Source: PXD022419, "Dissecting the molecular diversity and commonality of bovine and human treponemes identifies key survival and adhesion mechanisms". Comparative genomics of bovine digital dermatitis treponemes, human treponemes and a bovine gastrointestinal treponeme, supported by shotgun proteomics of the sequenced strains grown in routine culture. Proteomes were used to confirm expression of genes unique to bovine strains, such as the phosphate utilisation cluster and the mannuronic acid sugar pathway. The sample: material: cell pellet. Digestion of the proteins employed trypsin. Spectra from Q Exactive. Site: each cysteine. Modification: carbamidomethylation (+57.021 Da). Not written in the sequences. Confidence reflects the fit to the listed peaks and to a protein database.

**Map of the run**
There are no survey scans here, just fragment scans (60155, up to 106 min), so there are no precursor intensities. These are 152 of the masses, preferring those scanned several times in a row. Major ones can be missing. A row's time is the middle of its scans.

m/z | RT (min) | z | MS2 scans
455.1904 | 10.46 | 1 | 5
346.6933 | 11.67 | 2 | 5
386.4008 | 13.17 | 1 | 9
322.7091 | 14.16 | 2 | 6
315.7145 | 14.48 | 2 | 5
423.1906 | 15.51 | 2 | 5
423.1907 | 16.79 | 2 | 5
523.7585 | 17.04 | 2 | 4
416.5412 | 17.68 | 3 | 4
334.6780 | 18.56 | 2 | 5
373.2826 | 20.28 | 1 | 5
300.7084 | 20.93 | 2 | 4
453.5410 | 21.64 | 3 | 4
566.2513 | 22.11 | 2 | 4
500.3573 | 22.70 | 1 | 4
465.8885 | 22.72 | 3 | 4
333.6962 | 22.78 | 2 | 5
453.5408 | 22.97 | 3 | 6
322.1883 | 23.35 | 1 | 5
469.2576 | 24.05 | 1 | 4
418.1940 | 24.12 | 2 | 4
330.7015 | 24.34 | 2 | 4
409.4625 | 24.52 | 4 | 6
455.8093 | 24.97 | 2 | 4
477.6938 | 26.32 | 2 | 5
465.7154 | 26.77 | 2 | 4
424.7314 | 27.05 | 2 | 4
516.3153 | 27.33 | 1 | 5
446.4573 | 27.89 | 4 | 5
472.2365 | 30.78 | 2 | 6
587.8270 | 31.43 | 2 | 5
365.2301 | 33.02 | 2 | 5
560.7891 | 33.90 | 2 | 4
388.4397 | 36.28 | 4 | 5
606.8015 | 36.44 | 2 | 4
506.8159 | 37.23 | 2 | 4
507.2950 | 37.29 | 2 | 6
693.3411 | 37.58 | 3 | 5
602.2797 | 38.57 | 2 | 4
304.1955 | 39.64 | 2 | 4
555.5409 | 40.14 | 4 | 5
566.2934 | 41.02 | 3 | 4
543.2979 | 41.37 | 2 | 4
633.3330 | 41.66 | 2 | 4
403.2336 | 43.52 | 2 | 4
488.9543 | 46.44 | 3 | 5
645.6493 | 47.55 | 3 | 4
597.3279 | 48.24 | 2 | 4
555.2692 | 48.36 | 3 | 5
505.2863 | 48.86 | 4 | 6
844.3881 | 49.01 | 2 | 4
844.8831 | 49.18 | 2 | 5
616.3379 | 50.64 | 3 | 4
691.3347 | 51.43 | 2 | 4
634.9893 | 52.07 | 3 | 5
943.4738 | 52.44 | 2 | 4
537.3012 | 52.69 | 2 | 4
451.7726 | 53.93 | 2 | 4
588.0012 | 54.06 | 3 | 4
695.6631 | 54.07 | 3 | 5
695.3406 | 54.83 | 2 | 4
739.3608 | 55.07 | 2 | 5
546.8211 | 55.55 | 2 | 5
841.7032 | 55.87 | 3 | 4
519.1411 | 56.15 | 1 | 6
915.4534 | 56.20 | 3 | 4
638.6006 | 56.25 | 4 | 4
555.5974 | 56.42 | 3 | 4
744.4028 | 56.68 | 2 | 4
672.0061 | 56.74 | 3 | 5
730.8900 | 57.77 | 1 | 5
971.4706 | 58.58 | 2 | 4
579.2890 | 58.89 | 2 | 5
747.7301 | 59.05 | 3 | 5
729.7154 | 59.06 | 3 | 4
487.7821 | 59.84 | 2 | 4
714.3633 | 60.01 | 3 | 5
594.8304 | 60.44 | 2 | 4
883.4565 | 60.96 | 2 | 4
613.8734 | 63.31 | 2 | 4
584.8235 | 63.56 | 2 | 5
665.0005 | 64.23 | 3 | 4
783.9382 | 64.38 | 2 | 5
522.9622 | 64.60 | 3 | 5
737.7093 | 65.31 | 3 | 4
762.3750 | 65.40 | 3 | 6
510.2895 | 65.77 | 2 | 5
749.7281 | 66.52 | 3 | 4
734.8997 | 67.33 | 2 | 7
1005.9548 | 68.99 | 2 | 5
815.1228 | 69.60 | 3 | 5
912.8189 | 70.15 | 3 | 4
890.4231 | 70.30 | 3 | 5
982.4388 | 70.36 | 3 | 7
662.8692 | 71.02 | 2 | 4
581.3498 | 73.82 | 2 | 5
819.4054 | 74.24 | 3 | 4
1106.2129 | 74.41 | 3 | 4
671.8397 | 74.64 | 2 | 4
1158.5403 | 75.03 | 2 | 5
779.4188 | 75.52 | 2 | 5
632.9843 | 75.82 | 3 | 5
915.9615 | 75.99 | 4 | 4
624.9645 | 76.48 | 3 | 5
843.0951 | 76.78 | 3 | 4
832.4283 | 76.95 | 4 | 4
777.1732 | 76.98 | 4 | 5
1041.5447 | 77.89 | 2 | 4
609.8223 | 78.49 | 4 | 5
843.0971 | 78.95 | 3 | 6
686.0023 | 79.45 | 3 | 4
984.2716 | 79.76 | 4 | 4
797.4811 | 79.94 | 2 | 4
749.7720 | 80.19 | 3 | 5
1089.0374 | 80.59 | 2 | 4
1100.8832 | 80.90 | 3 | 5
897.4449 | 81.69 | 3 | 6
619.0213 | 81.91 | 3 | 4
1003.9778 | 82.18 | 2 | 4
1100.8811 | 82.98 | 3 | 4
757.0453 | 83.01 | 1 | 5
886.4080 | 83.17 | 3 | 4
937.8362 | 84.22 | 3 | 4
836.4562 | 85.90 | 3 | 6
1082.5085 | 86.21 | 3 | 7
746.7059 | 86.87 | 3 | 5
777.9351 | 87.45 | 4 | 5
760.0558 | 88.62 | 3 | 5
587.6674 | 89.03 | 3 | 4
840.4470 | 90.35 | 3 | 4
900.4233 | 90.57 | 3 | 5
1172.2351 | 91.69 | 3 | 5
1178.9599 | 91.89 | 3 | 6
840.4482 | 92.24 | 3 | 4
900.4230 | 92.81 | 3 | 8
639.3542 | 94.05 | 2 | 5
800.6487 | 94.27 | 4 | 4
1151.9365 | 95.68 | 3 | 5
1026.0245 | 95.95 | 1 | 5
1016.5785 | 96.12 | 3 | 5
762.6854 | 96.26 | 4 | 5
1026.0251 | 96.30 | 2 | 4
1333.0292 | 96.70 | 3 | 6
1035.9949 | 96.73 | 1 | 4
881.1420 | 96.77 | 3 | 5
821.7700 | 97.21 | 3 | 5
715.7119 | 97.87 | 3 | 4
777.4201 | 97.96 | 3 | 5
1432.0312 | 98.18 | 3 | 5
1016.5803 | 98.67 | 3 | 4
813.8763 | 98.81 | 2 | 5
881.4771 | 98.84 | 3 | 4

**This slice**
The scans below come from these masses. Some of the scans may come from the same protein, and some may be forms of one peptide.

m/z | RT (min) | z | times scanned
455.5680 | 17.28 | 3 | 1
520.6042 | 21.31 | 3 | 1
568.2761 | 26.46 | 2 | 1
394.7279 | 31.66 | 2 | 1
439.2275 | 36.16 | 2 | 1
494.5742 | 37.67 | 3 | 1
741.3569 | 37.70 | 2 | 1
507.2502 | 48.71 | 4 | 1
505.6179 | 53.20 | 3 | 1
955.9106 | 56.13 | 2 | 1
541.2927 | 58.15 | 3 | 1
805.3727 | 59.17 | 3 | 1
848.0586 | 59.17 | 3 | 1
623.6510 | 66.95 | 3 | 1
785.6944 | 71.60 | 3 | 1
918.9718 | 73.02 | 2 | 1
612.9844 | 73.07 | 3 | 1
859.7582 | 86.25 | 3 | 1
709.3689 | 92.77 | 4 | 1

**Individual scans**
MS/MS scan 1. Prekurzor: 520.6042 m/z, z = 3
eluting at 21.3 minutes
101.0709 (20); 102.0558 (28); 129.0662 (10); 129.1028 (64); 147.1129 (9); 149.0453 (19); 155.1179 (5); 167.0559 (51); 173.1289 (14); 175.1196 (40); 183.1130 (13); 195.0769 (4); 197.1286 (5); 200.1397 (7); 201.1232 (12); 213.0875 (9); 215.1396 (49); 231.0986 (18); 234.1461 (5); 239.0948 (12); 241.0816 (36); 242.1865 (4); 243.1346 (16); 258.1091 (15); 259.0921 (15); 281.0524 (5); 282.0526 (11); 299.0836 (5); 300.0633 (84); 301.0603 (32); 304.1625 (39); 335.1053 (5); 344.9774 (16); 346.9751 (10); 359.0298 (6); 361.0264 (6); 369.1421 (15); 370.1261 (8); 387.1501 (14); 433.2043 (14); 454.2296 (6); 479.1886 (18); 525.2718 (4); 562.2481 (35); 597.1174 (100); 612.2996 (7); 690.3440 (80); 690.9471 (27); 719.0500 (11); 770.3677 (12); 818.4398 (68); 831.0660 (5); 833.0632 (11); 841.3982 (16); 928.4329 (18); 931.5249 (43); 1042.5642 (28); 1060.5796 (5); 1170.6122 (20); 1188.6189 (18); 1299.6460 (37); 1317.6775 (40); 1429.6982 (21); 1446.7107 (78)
Peak labels: 690.34 y5, 1446.71 y11, 818.44 y6, 215.14 a2, 931.52 y7, 1317.68 y10, 175.12 y1, 304.16 y2, 241.08 EE-18 internal, 562.25 y4, 1042.56 y8-17, 102.06 immonium E, 101.07 immonium Q, 1170.61 y9-18, 231.10 EE-28 internal, 1188.62 y9, 243.13 b2, 258.11 EQ internal, 369.14 EEQ-18 internal, 259.09 EE internal, 387.15 EEQ internal, 433.20 y3, 242.19 LK internal
Top candidate: IEEEQLKKEEER (secure)
From: Lipoprotein (TPHV1_20209, A0A0B7GVU3, Treponema phagedenis)
Another precursor seems to contribute: LSAGTSAGYSK, charge 2, m/z 521.27; its peaks: 147.11 y1, 201.12 b2, 234.15 y2, 454.23 y4, 525.27 y5, 612.30 y6, 770.37 y8

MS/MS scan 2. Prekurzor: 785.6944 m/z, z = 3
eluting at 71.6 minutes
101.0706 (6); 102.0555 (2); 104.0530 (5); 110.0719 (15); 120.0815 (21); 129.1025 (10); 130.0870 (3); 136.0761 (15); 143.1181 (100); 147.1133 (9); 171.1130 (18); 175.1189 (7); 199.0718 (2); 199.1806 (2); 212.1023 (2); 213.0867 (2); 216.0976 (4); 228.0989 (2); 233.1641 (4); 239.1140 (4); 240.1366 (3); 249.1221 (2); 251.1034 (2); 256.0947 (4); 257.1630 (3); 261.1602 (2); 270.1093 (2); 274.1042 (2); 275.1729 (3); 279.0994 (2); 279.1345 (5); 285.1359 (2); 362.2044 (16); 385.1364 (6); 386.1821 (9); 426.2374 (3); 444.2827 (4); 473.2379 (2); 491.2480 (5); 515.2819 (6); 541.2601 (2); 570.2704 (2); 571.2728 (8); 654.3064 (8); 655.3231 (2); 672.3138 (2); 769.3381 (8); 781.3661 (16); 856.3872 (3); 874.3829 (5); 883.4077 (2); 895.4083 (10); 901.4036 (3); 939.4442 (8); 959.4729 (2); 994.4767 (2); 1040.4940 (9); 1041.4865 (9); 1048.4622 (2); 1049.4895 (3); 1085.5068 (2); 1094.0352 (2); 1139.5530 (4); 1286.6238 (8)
Peak labels: 781.37 y6, 136.08 immonium Y, 895.41 y7, 175.12 y1, 101.07 immonium Q, 874.38 b8, 104.05 immonium M, 570.27 y4, 994.48 y8
Top candidate: MPSLQDMALQMDVNPNTMYR (probable)
From: GntR family transcriptional regulator (FUT82_10530, A0A0B7GU03, Treponema phagedenis)
Another precursor seems to contribute: GIDGTELFTHFVTGIDYESQK, charge 3, m/z 786.39; its peaks: 147.11 y1, 171.11 b2, 275.17 y2, 362.20 y3, 491.25 y4, 654.31 y5, 769.34 y6, 939.44 y8, 1040.49 y9, 1139.55 y10, 1286.62 y11

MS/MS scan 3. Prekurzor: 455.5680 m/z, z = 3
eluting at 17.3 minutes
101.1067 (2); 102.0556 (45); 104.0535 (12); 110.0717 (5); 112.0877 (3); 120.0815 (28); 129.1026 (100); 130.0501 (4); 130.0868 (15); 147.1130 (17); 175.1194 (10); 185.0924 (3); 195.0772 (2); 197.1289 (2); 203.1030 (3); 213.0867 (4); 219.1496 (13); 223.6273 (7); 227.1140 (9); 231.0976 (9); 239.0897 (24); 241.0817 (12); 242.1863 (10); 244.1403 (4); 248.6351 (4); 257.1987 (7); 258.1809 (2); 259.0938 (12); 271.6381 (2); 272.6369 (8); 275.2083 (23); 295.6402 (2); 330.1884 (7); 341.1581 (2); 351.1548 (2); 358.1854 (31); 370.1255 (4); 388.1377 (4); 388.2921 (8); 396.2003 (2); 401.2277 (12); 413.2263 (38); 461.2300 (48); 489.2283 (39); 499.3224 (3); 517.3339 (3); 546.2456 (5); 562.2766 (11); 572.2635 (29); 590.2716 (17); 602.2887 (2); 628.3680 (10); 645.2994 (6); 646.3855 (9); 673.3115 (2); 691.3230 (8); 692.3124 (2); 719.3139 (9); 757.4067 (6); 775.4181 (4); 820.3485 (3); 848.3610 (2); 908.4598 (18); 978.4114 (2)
Peak labels: 129.10 y1-18, 461.23 a5, 102.06 immonium E, 489.23 b5, 358.19 b4, 572.26 b6-18, 275.21 y2, 147.11 y1, 590.27 b6, 130.09 y1-17, 104.05 immonium M, 562.28 a6, 628.37 y5-18, 646.39 y5, 227.11 b2-17, 719.31 b7, 691.32 a7, 388.29 y3, 257.20 y2-18, 330.19 a4, 757.41 y6-18, 244.14 b2, 388.14 EEE internal, 775.42 y6, 370.13 EEE-18 internal, 112.09 immonium R-17, 517.33 y4, 499.32 y4-18, 258.18 y2-17, 101.11 immonium K, 848.36 b8, 341.16 b4-17, 351.15 b7-18^2, 295.64 b6^2
Top candidate: SRGGMTEEEIKK (secure)
From: Lipoprotein (TPHV1_20209, A0A0B7GVU3, Treponema phagedenis)

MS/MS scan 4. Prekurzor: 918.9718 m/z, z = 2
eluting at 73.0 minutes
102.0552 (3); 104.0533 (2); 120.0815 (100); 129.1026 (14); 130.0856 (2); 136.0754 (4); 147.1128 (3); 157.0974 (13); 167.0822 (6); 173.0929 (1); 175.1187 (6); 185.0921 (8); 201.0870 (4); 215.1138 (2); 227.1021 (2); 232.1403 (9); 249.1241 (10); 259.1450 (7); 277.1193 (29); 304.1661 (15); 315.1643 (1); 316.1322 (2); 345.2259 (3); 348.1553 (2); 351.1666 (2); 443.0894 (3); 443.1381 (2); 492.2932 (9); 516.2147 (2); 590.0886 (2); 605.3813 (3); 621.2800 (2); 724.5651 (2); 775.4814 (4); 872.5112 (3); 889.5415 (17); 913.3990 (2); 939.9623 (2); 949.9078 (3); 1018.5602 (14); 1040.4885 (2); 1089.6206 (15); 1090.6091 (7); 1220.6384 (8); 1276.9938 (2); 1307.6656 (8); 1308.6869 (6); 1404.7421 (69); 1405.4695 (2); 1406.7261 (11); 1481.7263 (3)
Peak labels: 120.08 immonium F, 1404.74 y13, 277.12 FE internal, 889.54 y8, 1089.62 y10, 304.17 b3, 129.10 a2, 1018.56 y9, 157.10 b2, 249.12 FE-28 internal, 492.29 y4, 232.14 y2, 185.09 PS internal, 1220.64 y11, 1307.67 y12, 175.12 y1, 167.08 PS-18 internal, 775.48 y7, 201.09 AE internal, 102.06 immonium E, 605.38 y5, 872.51 y8-17, 345.23 y3, 227.10 EP internal, 316.13 PSM internal, 104.05 immonium M, 516.21 PSMAE internal, 215.11 y2-17, 173.09 AE-28 internal
Top candidate: GVFEPSMAENGLIFLGR (secure)
From: DUF1957 domain-containing protein (FUT82_06130, A0A0B7GR54, Treponema phagedenis)

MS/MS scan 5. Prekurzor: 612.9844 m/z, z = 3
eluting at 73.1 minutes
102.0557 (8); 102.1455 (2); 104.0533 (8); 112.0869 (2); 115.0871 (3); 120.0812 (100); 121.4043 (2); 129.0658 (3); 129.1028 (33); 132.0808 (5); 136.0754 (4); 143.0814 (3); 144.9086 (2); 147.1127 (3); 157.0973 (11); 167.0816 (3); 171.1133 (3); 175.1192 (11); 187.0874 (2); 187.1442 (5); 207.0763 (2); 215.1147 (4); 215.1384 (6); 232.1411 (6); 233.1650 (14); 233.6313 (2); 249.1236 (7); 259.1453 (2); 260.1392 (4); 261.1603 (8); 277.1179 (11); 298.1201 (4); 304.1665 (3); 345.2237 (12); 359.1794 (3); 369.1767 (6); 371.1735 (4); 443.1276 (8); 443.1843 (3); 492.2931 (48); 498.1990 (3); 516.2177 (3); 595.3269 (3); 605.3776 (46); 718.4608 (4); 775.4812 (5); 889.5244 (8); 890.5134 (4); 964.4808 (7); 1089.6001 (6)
The same neutral mass as scan 4, in a different charge state and at about the same time. Shared peaks include scan 4's y1, y2, y3, y4, y5, y7, y8 and y10.
Peak labels: 120.08 immonium F, 492.29 y4, 605.38 y5, 129.10 a2, 233.17 IF-28 internal, 345.22 y3, 175.12 y1, 157.10 b2, 277.12 FE internal, 102.06 immonium E, 261.16 IF internal, 889.52 y8, 104.05 immonium M, 249.12 FE-28 internal, 232.14 y2, 1089.60 y10, 775.48 y7, 215.11 y2-17, 718.46 y6, 304.17 b3, 171.11 GL internal, 112.09 immonium R-17
Top candidate: GVFEPSMAENGLIFLGR (secure)
From: DUF1957 domain-containing protein (FUT82_06130, A0A0B7GR54, Treponema phagedenis)

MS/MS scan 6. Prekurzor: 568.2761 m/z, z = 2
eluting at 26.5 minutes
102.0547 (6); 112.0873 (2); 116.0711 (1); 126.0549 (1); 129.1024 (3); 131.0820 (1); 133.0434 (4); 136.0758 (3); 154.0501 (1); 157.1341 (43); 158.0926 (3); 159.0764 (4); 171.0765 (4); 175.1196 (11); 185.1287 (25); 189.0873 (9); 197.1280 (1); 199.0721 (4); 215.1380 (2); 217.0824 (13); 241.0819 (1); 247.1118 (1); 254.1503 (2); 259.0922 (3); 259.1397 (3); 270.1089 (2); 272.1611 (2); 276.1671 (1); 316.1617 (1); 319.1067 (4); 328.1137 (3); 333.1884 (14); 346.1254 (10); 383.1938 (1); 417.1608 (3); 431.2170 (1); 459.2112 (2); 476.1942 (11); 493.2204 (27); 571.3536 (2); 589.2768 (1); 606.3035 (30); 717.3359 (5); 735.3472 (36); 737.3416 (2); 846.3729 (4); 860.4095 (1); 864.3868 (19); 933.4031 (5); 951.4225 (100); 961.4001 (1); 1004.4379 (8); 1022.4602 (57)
Peak labels: 951.42 y8, 1022.46 y9, 157.13 a2, 735.35 y6, 606.30 y5, 493.22 y4, 185.13 b2, 864.39 y7, 333.19 y3, 217.08 SE internal, 476.19 y4-17, 175.12 y1, 346.13 SEE internal, 189.09 SE-28 internal, 102.05 immonium E, 933.40 y8-18, 717.34 y6-18, 159.08 AS internal, 319.11 CGT internal, 846.37 y7-18, 199.07 SE-18 internal, 133.04 immonium C(cam), 328.11 SEE-18 internal, 259.09 EE internal, 417.16 ASEE internal, 158.09 y1-17, 259.14 y2-17, 272.16 b3, 112.09 immonium R-17, 254.15 b3-18, 459.21 SEEI internal, 316.16 y3-17, 241.08 EE-18 internal, 276.17 y2, 589.28 y5-17, 131.08 AS-28 internal, 383.19 b4-18
Top candidate: IASEEICGTR (secure)
From: DUF1957 domain-containing protein (FUT82_06130, A0A0B7GR54, Treponema phagedenis)

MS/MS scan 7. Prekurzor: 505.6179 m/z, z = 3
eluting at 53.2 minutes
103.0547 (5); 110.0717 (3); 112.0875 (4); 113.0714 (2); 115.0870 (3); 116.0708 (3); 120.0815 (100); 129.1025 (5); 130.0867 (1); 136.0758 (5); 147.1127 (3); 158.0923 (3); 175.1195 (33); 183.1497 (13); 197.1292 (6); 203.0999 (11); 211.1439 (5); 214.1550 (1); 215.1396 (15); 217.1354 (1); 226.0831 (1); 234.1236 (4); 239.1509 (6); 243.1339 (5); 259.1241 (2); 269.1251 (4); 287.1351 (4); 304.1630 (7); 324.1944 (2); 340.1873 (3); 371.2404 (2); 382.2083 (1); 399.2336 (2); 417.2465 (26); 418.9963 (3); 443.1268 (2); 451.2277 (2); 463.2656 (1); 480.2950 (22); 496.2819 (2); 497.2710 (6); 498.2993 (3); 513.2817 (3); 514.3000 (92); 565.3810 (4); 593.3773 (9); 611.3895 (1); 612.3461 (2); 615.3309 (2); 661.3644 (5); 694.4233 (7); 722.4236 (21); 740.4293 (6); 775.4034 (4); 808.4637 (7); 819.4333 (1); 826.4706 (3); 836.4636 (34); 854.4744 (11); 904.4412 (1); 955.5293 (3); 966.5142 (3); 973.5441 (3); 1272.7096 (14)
Peak labels: 120.08 immonium F, 514.30 y4, 836.46 b7-18, 175.12 y1, 417.25 y3, 480.30 b4-18, 722.42 b6-18, 215.14 a2, 1272.71 y10, 183.15 PL-28 internal, 854.47 b7, 593.38 b5-18, 304.16 y2, 497.27 y4-17, 740.43 b6, 243.13 b2, 211.14 PL internal, 661.36 y5, 287.14 y2-17, 112.09 immonium R-17, 775.40 y6, 158.09 y1-17, 513.28 RLEN internal, 498.30 b4, 340.19 PLE internal, 496.28 y4-18, 324.19 b3-18, 399.23 y3-18, 611.39 b5
Top candidate: ELVRLENFPLER (secure)
From: DUF1957 domain-containing protein (FUT82_06130, A0A0B7GR54, Treponema phagedenis)

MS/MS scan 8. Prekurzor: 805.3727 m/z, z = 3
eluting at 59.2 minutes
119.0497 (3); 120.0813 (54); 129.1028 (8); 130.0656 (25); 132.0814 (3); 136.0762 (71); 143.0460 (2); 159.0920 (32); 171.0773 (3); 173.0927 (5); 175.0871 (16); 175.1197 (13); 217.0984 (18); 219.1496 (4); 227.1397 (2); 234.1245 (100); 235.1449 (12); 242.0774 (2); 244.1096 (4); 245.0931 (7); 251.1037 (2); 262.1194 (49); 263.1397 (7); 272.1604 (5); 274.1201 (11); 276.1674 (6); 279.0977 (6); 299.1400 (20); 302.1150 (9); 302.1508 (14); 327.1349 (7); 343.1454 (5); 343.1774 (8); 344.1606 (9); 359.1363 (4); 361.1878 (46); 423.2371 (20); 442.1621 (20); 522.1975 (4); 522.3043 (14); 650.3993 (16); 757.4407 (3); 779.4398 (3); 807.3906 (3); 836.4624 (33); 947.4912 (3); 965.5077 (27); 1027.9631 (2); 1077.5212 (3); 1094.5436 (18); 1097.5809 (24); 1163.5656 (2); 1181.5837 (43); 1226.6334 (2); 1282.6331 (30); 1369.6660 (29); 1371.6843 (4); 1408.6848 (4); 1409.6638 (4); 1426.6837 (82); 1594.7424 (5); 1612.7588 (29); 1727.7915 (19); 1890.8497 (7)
Peak labels: 234.12 a2, 1426.68 y13, 136.08 immonium Y, 120.08 immonium F, 262.12 b2, 361.19 b3, 1181.58 y10, 836.46 y7, 159.09 immonium W, 1282.63 y11, 1612.76 y14, 1369.67 y12, 965.51 y8, 299.14 YY-28 internal, 442.16 YYD internal, 423.24 y3, 1727.79 y15, 1094.54 y9, 650.40 y5, 522.30 y4, 175.12 y1, 235.14 VY-28 internal, 274.12 DW-28 internal, 344.16 b3-17, 302.12 DW internal, 343.18 b3-18, 1890.85 y16, 263.14 VY internal, 327.13 YY internal, 245.09 b2-17, 276.17 y2, 279.10 YD internal, 1594.74 y14-18, 1409.66 y13-17, 359.14 DWG internal, 244.11 b2-18, 522.20 YDWG internal, 1408.68 y13-18, 947.49 y8-18, 1077.52 y9-17, 779.44 y6, 251.10 YD-28 internal, 1163.57 y10-18
Top candidate: NFVYYDWGSTSEEGEKVFTR (secure)
From: Lipoprotein (TPHV1_20209, A0A0B7GVU3, Treponema phagedenis)

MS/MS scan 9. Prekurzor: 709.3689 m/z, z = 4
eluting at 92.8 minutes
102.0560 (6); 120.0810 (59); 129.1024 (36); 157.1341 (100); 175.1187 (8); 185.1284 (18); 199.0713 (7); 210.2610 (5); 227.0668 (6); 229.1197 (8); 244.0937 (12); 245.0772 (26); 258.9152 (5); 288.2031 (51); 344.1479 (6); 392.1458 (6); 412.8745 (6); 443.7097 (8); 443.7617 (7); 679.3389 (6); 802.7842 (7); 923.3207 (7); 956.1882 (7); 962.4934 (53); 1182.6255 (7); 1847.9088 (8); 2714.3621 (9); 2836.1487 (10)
Peak labels: 157.13 a2, 120.08 immonium F, 962.49 y8, 288.20 y2, 245.08 ED internal, 185.13 b2, 244.09 QD internal, 175.12 y1, 229.12 DI internal, 392.15 EDF internal, 227.07 ED-18 internal, 679.34 y5, 102.06 immonium E, 344.15 LDD internal
Top candidate: AIEDFIQDILDDIKKDPSVFEDIR (uncertain)
From: Lipoprotein (TPHV1_20209, A0A0B7GVU3, Treponema phagedenis), if the peptide is right

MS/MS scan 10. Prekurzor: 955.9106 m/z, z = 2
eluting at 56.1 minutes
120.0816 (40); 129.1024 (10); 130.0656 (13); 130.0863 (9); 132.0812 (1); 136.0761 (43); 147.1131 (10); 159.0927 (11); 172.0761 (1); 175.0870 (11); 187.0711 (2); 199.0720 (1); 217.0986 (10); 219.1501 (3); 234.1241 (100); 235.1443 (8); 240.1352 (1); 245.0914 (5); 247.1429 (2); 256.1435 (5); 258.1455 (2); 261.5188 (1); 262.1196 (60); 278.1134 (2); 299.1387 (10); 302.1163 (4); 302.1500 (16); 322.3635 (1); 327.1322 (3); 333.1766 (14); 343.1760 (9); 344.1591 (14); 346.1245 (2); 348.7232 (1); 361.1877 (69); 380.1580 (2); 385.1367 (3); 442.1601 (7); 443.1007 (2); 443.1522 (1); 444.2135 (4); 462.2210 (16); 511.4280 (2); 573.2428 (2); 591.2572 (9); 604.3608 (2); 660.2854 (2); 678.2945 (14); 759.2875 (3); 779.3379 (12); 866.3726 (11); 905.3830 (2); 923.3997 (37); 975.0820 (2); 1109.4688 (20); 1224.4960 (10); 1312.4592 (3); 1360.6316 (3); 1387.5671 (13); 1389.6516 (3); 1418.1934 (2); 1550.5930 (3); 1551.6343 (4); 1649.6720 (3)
Compared with scan 8, this peptide measures about 503.29 Da lighter. The peaks in common include that scan's b2 and b3. Moved by the same mass: that scan's y5 to 147.11 (y1 here), y7 to 333.18 (y3 here), y8 to 462.22 (y4 here), y9 to 591.26 (y5 here), y10 to 678.29 (y6 here).
Peak labels: 234.12 a2, 361.19 b3, 262.12 b2, 136.08 immonium Y, 120.08 immonium F, 923.40 y9, 1109.47 y10, 462.22 y4, 678.29 y6, 333.18 y3, 344.16 b3-17, 1387.57 y12, 779.34 y7, 159.09 immonium W, 866.37 y8, 129.10 y1-18, 1224.50 y11, 147.11 y1, 299.14 YY-28 internal, 591.26 y5, 130.09 y1-17, 343.18 b3-18, 442.16 YYD internal, 245.09 b2-17, 444.21 y4-18, 302.12 DW internal, 327.13 YY internal, 219.15 FV-28 internal, 1649.67 y14, 905.38 y9-18, 573.24 y5-18, 187.07 EG internal, 346.12 SEE internal, 247.14 FV internal, 258.15 y2-18, 660.29 y6-18
Top candidate: NFVYYDWGSTSEEGEK (secure)
From: Lipoprotein (TPHV1_20209, A0A0B7GVU3, Treponema phagedenis)

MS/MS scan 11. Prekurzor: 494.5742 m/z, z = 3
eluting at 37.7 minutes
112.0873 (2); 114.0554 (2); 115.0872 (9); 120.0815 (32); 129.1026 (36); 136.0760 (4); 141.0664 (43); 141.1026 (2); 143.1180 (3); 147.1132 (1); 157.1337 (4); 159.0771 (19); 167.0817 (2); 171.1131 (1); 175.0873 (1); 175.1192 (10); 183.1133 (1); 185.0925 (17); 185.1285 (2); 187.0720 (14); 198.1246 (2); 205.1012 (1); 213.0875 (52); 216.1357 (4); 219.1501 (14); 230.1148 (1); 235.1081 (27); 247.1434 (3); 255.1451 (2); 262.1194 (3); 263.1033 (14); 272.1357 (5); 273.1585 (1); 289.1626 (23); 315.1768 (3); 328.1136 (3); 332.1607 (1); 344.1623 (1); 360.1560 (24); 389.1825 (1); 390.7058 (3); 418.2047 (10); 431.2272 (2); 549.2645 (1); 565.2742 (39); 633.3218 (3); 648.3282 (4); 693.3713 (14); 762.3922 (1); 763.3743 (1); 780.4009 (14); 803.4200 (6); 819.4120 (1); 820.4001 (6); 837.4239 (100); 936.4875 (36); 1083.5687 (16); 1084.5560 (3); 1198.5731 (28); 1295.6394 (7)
Peak labels: 837.42 y7, 213.09 DP internal, 565.27 y4, 936.49 y8, 120.08 immonium F, 235.11 DF-28 internal, 360.16 PDF internal, 289.16 y2, 159.08 a2, 185.09 DP-28 internal, 1083.57 y9, 187.07 b2, 219.15 FV-28 internal, 693.37 y5, 263.10 DF internal, 780.40 y6, 418.20 y3, 175.12 y1, 1295.64 y11, 820.40 y7-17, 272.14 y2-17, 648.33 y11^2, 216.14 SK internal, 328.11 DPD internal, 247.14 FV internal, 390.71 y6^2, 198.12 SK-18 internal, 112.09 immonium R-17, 255.15 GSK-18 internal, 763.37 y6-17, 819.41 y7-18, 762.39 y6-18, 273.16 GSK internal
Top candidate: ADPDFVGSKFENR (secure)
From: Lipoprotein (TPHV1_20209, A0A0B7GVU3, Treponema phagedenis)

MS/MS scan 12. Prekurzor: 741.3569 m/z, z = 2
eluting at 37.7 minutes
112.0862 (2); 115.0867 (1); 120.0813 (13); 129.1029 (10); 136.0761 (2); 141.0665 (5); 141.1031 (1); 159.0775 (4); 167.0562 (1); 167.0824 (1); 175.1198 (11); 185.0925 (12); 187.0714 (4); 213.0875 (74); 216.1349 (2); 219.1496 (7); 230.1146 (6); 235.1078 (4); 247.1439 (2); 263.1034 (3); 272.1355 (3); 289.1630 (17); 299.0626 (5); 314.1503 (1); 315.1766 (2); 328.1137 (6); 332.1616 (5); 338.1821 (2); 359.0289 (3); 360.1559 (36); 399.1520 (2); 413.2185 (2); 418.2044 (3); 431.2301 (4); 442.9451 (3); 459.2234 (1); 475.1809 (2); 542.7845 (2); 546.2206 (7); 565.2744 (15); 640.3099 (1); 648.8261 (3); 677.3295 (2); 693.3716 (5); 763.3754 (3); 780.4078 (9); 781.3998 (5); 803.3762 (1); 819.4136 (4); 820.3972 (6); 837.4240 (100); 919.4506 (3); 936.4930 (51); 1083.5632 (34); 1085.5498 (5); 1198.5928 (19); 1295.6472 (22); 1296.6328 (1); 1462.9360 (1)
Same neutral mass as scan 11, at another charge and at about the same time. Recurring here: that scan's y3, y4, y5, y6, y7, y8, y9 and y11.
Peak labels: 837.42 y7, 213.09 DP internal, 936.49 y8, 360.16 PDF internal, 1083.56 y9, 1295.65 y11, 1198.59 y10, 289.16 y2, 565.27 y4, 120.08 immonium F, 185.09 DP-28 internal, 175.12 y1, 780.41 y6, 546.22 b5, 219.15 FV-28 internal, 328.11 DPD internal, 820.40 y7-17, 693.37 y5, 159.08 a2, 187.07 b2, 235.11 DF-28 internal, 819.41 y7-18, 418.20 y3, 263.10 DF internal, 272.14 y2-17, 763.38 y6-17, 216.13 SK internal, 112.09 immonium R-17, 399.15 b4, 247.14 FV internal, 475.18 DPDF internal, 459.22 b9^2
Top candidate: ADPDFVGSKFENR (secure)
From: Lipoprotein (TPHV1_20209, A0A0B7GVU3, Treponema phagedenis)

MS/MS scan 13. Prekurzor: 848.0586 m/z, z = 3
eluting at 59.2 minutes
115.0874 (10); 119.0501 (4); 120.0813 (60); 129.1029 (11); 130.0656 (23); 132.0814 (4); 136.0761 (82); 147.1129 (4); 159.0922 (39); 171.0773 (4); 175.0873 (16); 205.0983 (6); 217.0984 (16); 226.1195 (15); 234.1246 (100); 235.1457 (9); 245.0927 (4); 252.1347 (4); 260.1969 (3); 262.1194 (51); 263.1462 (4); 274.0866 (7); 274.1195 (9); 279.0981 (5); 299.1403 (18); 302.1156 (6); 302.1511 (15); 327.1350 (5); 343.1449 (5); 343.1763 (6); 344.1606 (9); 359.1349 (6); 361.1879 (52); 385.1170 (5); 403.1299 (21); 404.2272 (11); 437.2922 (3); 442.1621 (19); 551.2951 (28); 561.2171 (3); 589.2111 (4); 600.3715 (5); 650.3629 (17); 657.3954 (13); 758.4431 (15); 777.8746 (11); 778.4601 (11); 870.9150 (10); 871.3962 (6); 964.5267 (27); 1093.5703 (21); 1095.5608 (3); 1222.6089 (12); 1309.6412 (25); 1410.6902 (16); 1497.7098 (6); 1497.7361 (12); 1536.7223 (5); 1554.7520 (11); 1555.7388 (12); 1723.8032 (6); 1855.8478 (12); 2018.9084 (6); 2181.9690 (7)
Relative to scan 8, the neutral mass is about 128.06 Da heavier. Shared peaks include that scan's b2 and b3. Shifted by that mass: scan 8's y2 to 404.23 (y3 here), y3 to 551.30 (y4 here), y4 to 650.36 (y5 here), y5 to 778.46 (y6 here), y7 to 964.53 (y8 here).
Peak labels: 234.12 a2, 136.08 immonium Y, 120.08 immonium F, 361.19 b3, 262.12 b2, 159.09 immonium W, 551.30 y4, 964.53 y8, 1309.64 y11, 1093.57 y9, 442.16 YYD internal, 299.14 YY-28 internal, 650.36 y5, 1410.69 y12, 1855.85 y16, 1222.61 y10, 1554.75 y14, 777.87 y14^2, 778.46 y6, 404.23 y3, 870.92 y15^2, 344.16 b3-17, 274.12 DW-28 internal, 2181.97 y18, 343.18 b3-18, 1497.71 y13, 2018.91 y17, 1723.80 y15-17, 302.12 DW internal, 359.13 DWG internal, 1536.72 y14-18, 327.14 YY internal, 279.10 YD internal, 245.09 b2-17
Top candidate: NFVYYDWGSTSEEGEKVFTRQ (secure)
From: Lipoprotein (TPHV1_20209, A0A0B7GVU3, Treponema phagedenis)

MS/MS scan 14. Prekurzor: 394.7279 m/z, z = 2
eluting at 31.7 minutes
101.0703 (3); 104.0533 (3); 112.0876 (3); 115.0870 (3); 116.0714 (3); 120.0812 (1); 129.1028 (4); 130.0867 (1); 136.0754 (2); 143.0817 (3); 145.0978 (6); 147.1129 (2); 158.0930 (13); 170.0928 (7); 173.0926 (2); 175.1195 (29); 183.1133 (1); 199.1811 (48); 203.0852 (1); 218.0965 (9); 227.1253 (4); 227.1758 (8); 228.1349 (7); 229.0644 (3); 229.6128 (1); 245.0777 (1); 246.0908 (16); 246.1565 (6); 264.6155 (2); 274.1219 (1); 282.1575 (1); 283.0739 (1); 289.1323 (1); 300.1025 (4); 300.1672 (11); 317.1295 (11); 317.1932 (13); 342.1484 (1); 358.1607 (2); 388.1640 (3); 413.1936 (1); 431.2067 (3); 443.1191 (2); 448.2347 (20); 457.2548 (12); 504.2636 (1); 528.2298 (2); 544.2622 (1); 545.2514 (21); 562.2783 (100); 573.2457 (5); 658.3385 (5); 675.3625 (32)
Peak labels: 562.28 y5, 199.18 a2, 675.36 y6, 175.12 y1, 545.25 y5-17, 448.23 y4, 246.09 NM internal, 317.19 y3, 158.09 y1-17, 317.13 NMA internal, 300.17 y3-17, 218.10 NM-28 internal, 227.18 b2, 228.13 LN internal, 246.16 y2, 658.34 y6-17, 112.09 immonium R-17, 431.21 y4-17, 104.05 immonium M, 143.08 AA internal, 388.16 NMAA internal, 115.09 AA-28 internal, 203.09 MA internal, 274.12 MAA internal
Top candidate: LLNMAAR (secure)
From: DUF1957 domain-containing protein (FUT82_06130, A0A0B7GR54, Treponema phagedenis)

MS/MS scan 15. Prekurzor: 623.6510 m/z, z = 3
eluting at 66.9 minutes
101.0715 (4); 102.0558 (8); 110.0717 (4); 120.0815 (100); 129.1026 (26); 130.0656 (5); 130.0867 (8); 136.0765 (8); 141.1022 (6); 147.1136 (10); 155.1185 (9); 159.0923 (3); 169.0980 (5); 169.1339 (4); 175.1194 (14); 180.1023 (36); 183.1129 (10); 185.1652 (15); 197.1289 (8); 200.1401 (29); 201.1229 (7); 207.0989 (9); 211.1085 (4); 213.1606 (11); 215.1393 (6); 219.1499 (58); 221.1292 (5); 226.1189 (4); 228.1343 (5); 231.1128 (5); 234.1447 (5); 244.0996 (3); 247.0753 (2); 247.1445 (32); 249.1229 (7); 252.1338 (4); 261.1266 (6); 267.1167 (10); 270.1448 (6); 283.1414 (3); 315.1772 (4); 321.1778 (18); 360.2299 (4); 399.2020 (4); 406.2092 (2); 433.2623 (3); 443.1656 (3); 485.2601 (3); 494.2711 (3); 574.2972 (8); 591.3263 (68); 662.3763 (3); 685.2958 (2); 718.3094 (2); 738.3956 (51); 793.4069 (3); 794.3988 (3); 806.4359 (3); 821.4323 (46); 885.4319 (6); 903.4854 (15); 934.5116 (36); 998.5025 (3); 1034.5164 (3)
Peak labels: 120.08 immonium F, 200.14 a2, 129.10 y1-18, 321.18 y3, 147.11 y1, 102.06 immonium E, 130.09 y1-17, 234.14 y2, 228.13 b2, 211.11 b2-17, 793.41 y7, 662.38 y6
Top candidate: NLEFSDKEIMDIISSK (probable)
From: GntR family transcriptional regulator (FUT82_10530, A0A0B7GU03, Treponema phagedenis)
Another precursor seems to contribute: FVIM[Oxidation]FPATFR, charge 2, m/z 622.83; its peaks: 175.12 y1, 247.14 b2, 360.23 b3, 494.27 y4, 591.33 y5, 738.40 y6, 885.43 y7

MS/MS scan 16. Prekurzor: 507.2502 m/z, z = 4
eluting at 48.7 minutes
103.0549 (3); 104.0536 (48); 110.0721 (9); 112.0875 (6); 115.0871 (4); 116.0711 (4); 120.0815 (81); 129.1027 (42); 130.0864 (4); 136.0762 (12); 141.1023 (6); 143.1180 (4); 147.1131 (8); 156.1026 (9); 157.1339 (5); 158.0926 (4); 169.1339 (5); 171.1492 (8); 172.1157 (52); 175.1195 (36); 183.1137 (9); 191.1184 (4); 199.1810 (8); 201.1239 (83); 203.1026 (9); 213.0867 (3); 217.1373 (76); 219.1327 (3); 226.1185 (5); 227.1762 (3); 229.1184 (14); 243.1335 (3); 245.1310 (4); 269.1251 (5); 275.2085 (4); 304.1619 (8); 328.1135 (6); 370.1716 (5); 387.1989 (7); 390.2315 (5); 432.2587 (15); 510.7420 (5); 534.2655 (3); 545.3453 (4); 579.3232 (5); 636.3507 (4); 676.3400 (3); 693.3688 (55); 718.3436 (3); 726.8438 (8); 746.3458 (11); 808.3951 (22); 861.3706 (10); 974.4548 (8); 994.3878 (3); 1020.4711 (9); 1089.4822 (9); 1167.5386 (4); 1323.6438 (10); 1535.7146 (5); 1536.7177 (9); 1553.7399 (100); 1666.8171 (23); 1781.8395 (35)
Peak labels: 1553.74 y13, 201.12 ID-28 internal, 120.08 immonium F, 217.14 a2, 693.37 y6, 104.05 immonium M, 175.12 y1, 1781.84 y15, 1666.82 y14, 808.40 y7, 432.26 y3, 229.12 ID internal, 1323.64 y11, 1020.47 y9, 1536.72 y13-17, 726.84 y12^2, 304.16 y2, 387.20 TER internal, 112.09 immonium R-17, 328.11 PDD internal, 1535.71 y13-18, 510.74 y9^2, 579.32 y4, 636.35 y5, 1167.54 y10, 158.09 y1-17, 245.13 b2, 534.27 TERF internal, 676.34 y6-17, 213.09 PD internal, 718.34 y12-17^2
Top candidate: MIDITERFPDDGGFKER (secure)
From: DUF1957 domain-containing protein (FUT82_06130, A0A0B7GR54, Treponema phagedenis)

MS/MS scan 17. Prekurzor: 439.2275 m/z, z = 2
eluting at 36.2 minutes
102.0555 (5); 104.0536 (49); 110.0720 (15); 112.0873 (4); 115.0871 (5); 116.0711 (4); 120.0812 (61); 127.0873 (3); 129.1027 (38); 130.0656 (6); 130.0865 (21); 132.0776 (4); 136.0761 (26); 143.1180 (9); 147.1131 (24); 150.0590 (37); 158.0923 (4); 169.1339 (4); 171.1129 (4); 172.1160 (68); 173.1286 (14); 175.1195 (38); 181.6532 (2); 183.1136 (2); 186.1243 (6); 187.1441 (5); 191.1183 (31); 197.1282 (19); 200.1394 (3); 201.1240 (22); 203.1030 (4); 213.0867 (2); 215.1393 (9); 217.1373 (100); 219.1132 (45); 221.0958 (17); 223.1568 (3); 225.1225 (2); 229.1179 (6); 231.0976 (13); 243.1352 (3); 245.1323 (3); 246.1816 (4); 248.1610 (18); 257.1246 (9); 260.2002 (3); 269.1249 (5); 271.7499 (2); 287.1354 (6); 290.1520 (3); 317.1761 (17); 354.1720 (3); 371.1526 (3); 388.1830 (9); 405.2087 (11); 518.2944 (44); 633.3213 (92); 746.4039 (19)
Compared with scan 16, the neutral mass is about 1148.53 Da lighter. Recurring here: that scan's b2 and y1. Moved by the same mass: that scan's y13 to 405.21 (y3 here), y14 to 518.29 (y4 here), y15 to 633.32 (y5 here).
Peak labels: 217.14 a2, 633.32 y5, 104.05 immonium M, 518.29 y4, 175.12 y1, 746.40 y6, 405.21 y3, 388.18 y3-17, 287.14 y2-17, 102.06 immonium E, 158.09 y1-17, 112.09 immonium R-17, 245.13 b2
Top candidate: MIDITER (secure)
From: DUF1957 domain-containing protein (FUT82_06130, A0A0B7GR54, Treponema phagedenis)

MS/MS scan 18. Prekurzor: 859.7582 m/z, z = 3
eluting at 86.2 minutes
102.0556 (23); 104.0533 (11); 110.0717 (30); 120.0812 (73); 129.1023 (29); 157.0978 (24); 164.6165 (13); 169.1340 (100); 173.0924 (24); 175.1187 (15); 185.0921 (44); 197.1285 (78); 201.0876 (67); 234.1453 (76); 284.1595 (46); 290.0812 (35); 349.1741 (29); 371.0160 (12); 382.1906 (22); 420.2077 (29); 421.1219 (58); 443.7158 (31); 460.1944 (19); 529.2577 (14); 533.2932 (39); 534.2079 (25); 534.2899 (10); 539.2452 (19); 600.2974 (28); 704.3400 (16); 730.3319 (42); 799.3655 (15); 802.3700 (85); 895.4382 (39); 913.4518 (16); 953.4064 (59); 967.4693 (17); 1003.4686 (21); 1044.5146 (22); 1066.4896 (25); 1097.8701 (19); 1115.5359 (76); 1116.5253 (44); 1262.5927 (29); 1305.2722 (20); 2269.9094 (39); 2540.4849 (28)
Peak labels: 169.13 PV-28 internal, 197.13 PV internal, 1115.54 b10, 234.15 y2, 120.08 immonium F, 201.09 b2, 953.41 y8, 421.12 CEM internal, 284.16 SPV internal, 185.09 SP internal, 730.33 PVICEM internal, 895.44 b8-18, 533.29 y5, 290.08 CE internal, 110.07 immonium H, 129.10 y1-18, 420.21 y4, 349.17 y3, 1262.59 y11, 600.30 PFHFA internal, 534.21 ICEM internal, 1066.49 y9, 173.09 a2, 157.10 SP-28 internal, 102.06 a1, 382.19 PFH internal, 1044.51 b9, 913.45 b8, 529.26 PFHF internal, 104.05 immonium M
Top candidate: EAIPFHFAMAISPVICEMLADSK (secure)
From: DUF1957 domain-containing protein (FUT82_06130, A0A0B7GR54, Treponema phagedenis)

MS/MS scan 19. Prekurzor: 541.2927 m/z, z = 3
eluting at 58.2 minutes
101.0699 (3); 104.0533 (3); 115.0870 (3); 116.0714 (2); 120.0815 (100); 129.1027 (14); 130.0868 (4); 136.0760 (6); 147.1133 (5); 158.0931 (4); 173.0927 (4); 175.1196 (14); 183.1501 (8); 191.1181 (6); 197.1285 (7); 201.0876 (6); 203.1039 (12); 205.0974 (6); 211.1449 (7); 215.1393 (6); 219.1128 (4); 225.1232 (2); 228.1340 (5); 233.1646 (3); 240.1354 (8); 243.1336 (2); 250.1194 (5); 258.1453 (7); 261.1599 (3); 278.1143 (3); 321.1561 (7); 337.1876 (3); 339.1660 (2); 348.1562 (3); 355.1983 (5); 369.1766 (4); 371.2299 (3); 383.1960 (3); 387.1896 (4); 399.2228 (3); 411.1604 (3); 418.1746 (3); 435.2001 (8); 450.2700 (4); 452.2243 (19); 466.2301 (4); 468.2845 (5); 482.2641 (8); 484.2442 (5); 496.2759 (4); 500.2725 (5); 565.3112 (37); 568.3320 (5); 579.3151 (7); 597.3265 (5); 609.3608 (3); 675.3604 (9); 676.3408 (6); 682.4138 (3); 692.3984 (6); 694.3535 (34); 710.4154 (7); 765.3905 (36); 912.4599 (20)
Peak labels: 120.08 immonium F, 565.31 y4, 765.39 y6, 694.35 y5, 912.46 y7, 452.22 y3, 175.12 y1, 482.26 b4-18, 240.14 b2-18, 435.20 y3-17, 183.15 LP-28 internal, 211.14 LP internal, 710.42 b6, 579.32 b5-18, 258.15 b2, 321.16 y2-17, 136.08 immonium Y, 215.14 EL-28 internal, 191.12 FA-28 internal, 692.40 b6-18, 201.09 AE internal, 676.34 y5-18, 597.33 b5, 500.27 b4, 250.12 NY-28 internal, 468.28 KELP internal, 228.13 IN internal, 173.09 AE-28 internal, 158.09 y1-17, 387.19 b3, 219.11 FA internal, 369.18 b3-18, 371.23 KEL internal, 383.20 y6^2, 233.16 LF-28 internal, 278.11 NY internal, 261.16 LF internal, 682.41 a6, 348.16 FAE internal, 225.12 EL-18 internal, 339.17 y5-17^2, 243.13 EL internal
Top candidate: EKELPLFAEINYR (secure)
From: DUF1957 domain-containing protein (FUT82_06130, A0A0B7GR54, Treponema phagedenis)

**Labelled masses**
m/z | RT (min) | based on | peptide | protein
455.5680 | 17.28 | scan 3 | SRGGMTEEEIKK | Lipoprotein (A0A0B7GVU3)
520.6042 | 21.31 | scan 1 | IEEEQLKKEEER | Lipoprotein (A0A0B7GVU3)
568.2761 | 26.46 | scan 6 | IASEEICGTR | DUF1957 domain-containing protein (A0A0B7GR54)
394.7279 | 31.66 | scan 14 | LLNMAAR | DUF1957 domain-containing protein (A0A0B7GR54)
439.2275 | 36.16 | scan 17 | MIDITER | DUF1957 domain-containing protein (A0A0B7GR54)
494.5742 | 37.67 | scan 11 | ADPDFVGSKFENR | Lipoprotein (A0A0B7GVU3)
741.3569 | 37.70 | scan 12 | ADPDFVGSKFENR | Lipoprotein (A0A0B7GVU3)
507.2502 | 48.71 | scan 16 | MIDITERFPDDGGFKER | DUF1957 domain-containing protein (A0A0B7GR54)
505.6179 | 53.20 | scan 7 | ELVRLENFPLER | DUF1957 domain-containing protein (A0A0B7GR54)
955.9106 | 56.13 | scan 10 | NFVYYDWGSTSEEGEK | Lipoprotein (A0A0B7GVU3)
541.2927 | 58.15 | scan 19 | EKELPLFAEINYR | DUF1957 domain-containing protein (A0A0B7GR54)
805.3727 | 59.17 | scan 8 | NFVYYDWGSTSEEGEKVFTR | Lipoprotein (A0A0B7GVU3)
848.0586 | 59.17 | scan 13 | NFVYYDWGSTSEEGEKVFTRQ | Lipoprotein (A0A0B7GVU3)
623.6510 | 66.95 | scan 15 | NLEFSDKEIMDIISSK | GntR family transcriptional regulator (A0A0B7GU03)
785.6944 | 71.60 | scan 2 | MPSLQDMALQMDVNPNTMYR | GntR family transcriptional regulator (A0A0B7GU03)
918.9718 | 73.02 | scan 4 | GVFEPSMAENGLIFLGR | DUF1957 domain-containing protein (A0A0B7GR54)
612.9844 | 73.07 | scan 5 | GVFEPSMAENGLIFLGR | DUF1957 domain-containing protein (A0A0B7GR54)
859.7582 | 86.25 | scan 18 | EAIPFHFAMAISPVICEMLADSK | DUF1957 domain-containing protein (A0A0B7GR54)
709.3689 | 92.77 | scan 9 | AIEDFIQDILDDIKKDPSVFEDIR (uncertain) | Lipoprotein (A0A0B7GVU3), if the peptide is right

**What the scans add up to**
- Scans 1, 3, 8, 10, 11, 12 and 13: 6 peptides of Lipoprotein (TPHV1_20209, A0A0B7GVU3, Treponema phagedenis). These scans cover residues 41-52, 72-84, 166-177 and 228-248 of its 248 residues. Scan 9 may belong here too.
- Scans 2 and 15: 2 peptides of GntR family transcriptional regulator (FUT82_10530, A0A0B7GU03, Treponema phagedenis). These scans cover residues 32-51 and 100-115 of its 119 residues.
- Scans 4, 5, 6, 7, 14, 16, 17, 18 and 19: 8 peptides of DUF1957 domain-containing protein (FUT82_06130, A0A0B7GR54, Treponema phagedenis). These scans cover residues 55-77, 96-107, 227-243, 246-255, 429-452 and 507-519 of its 525 residues.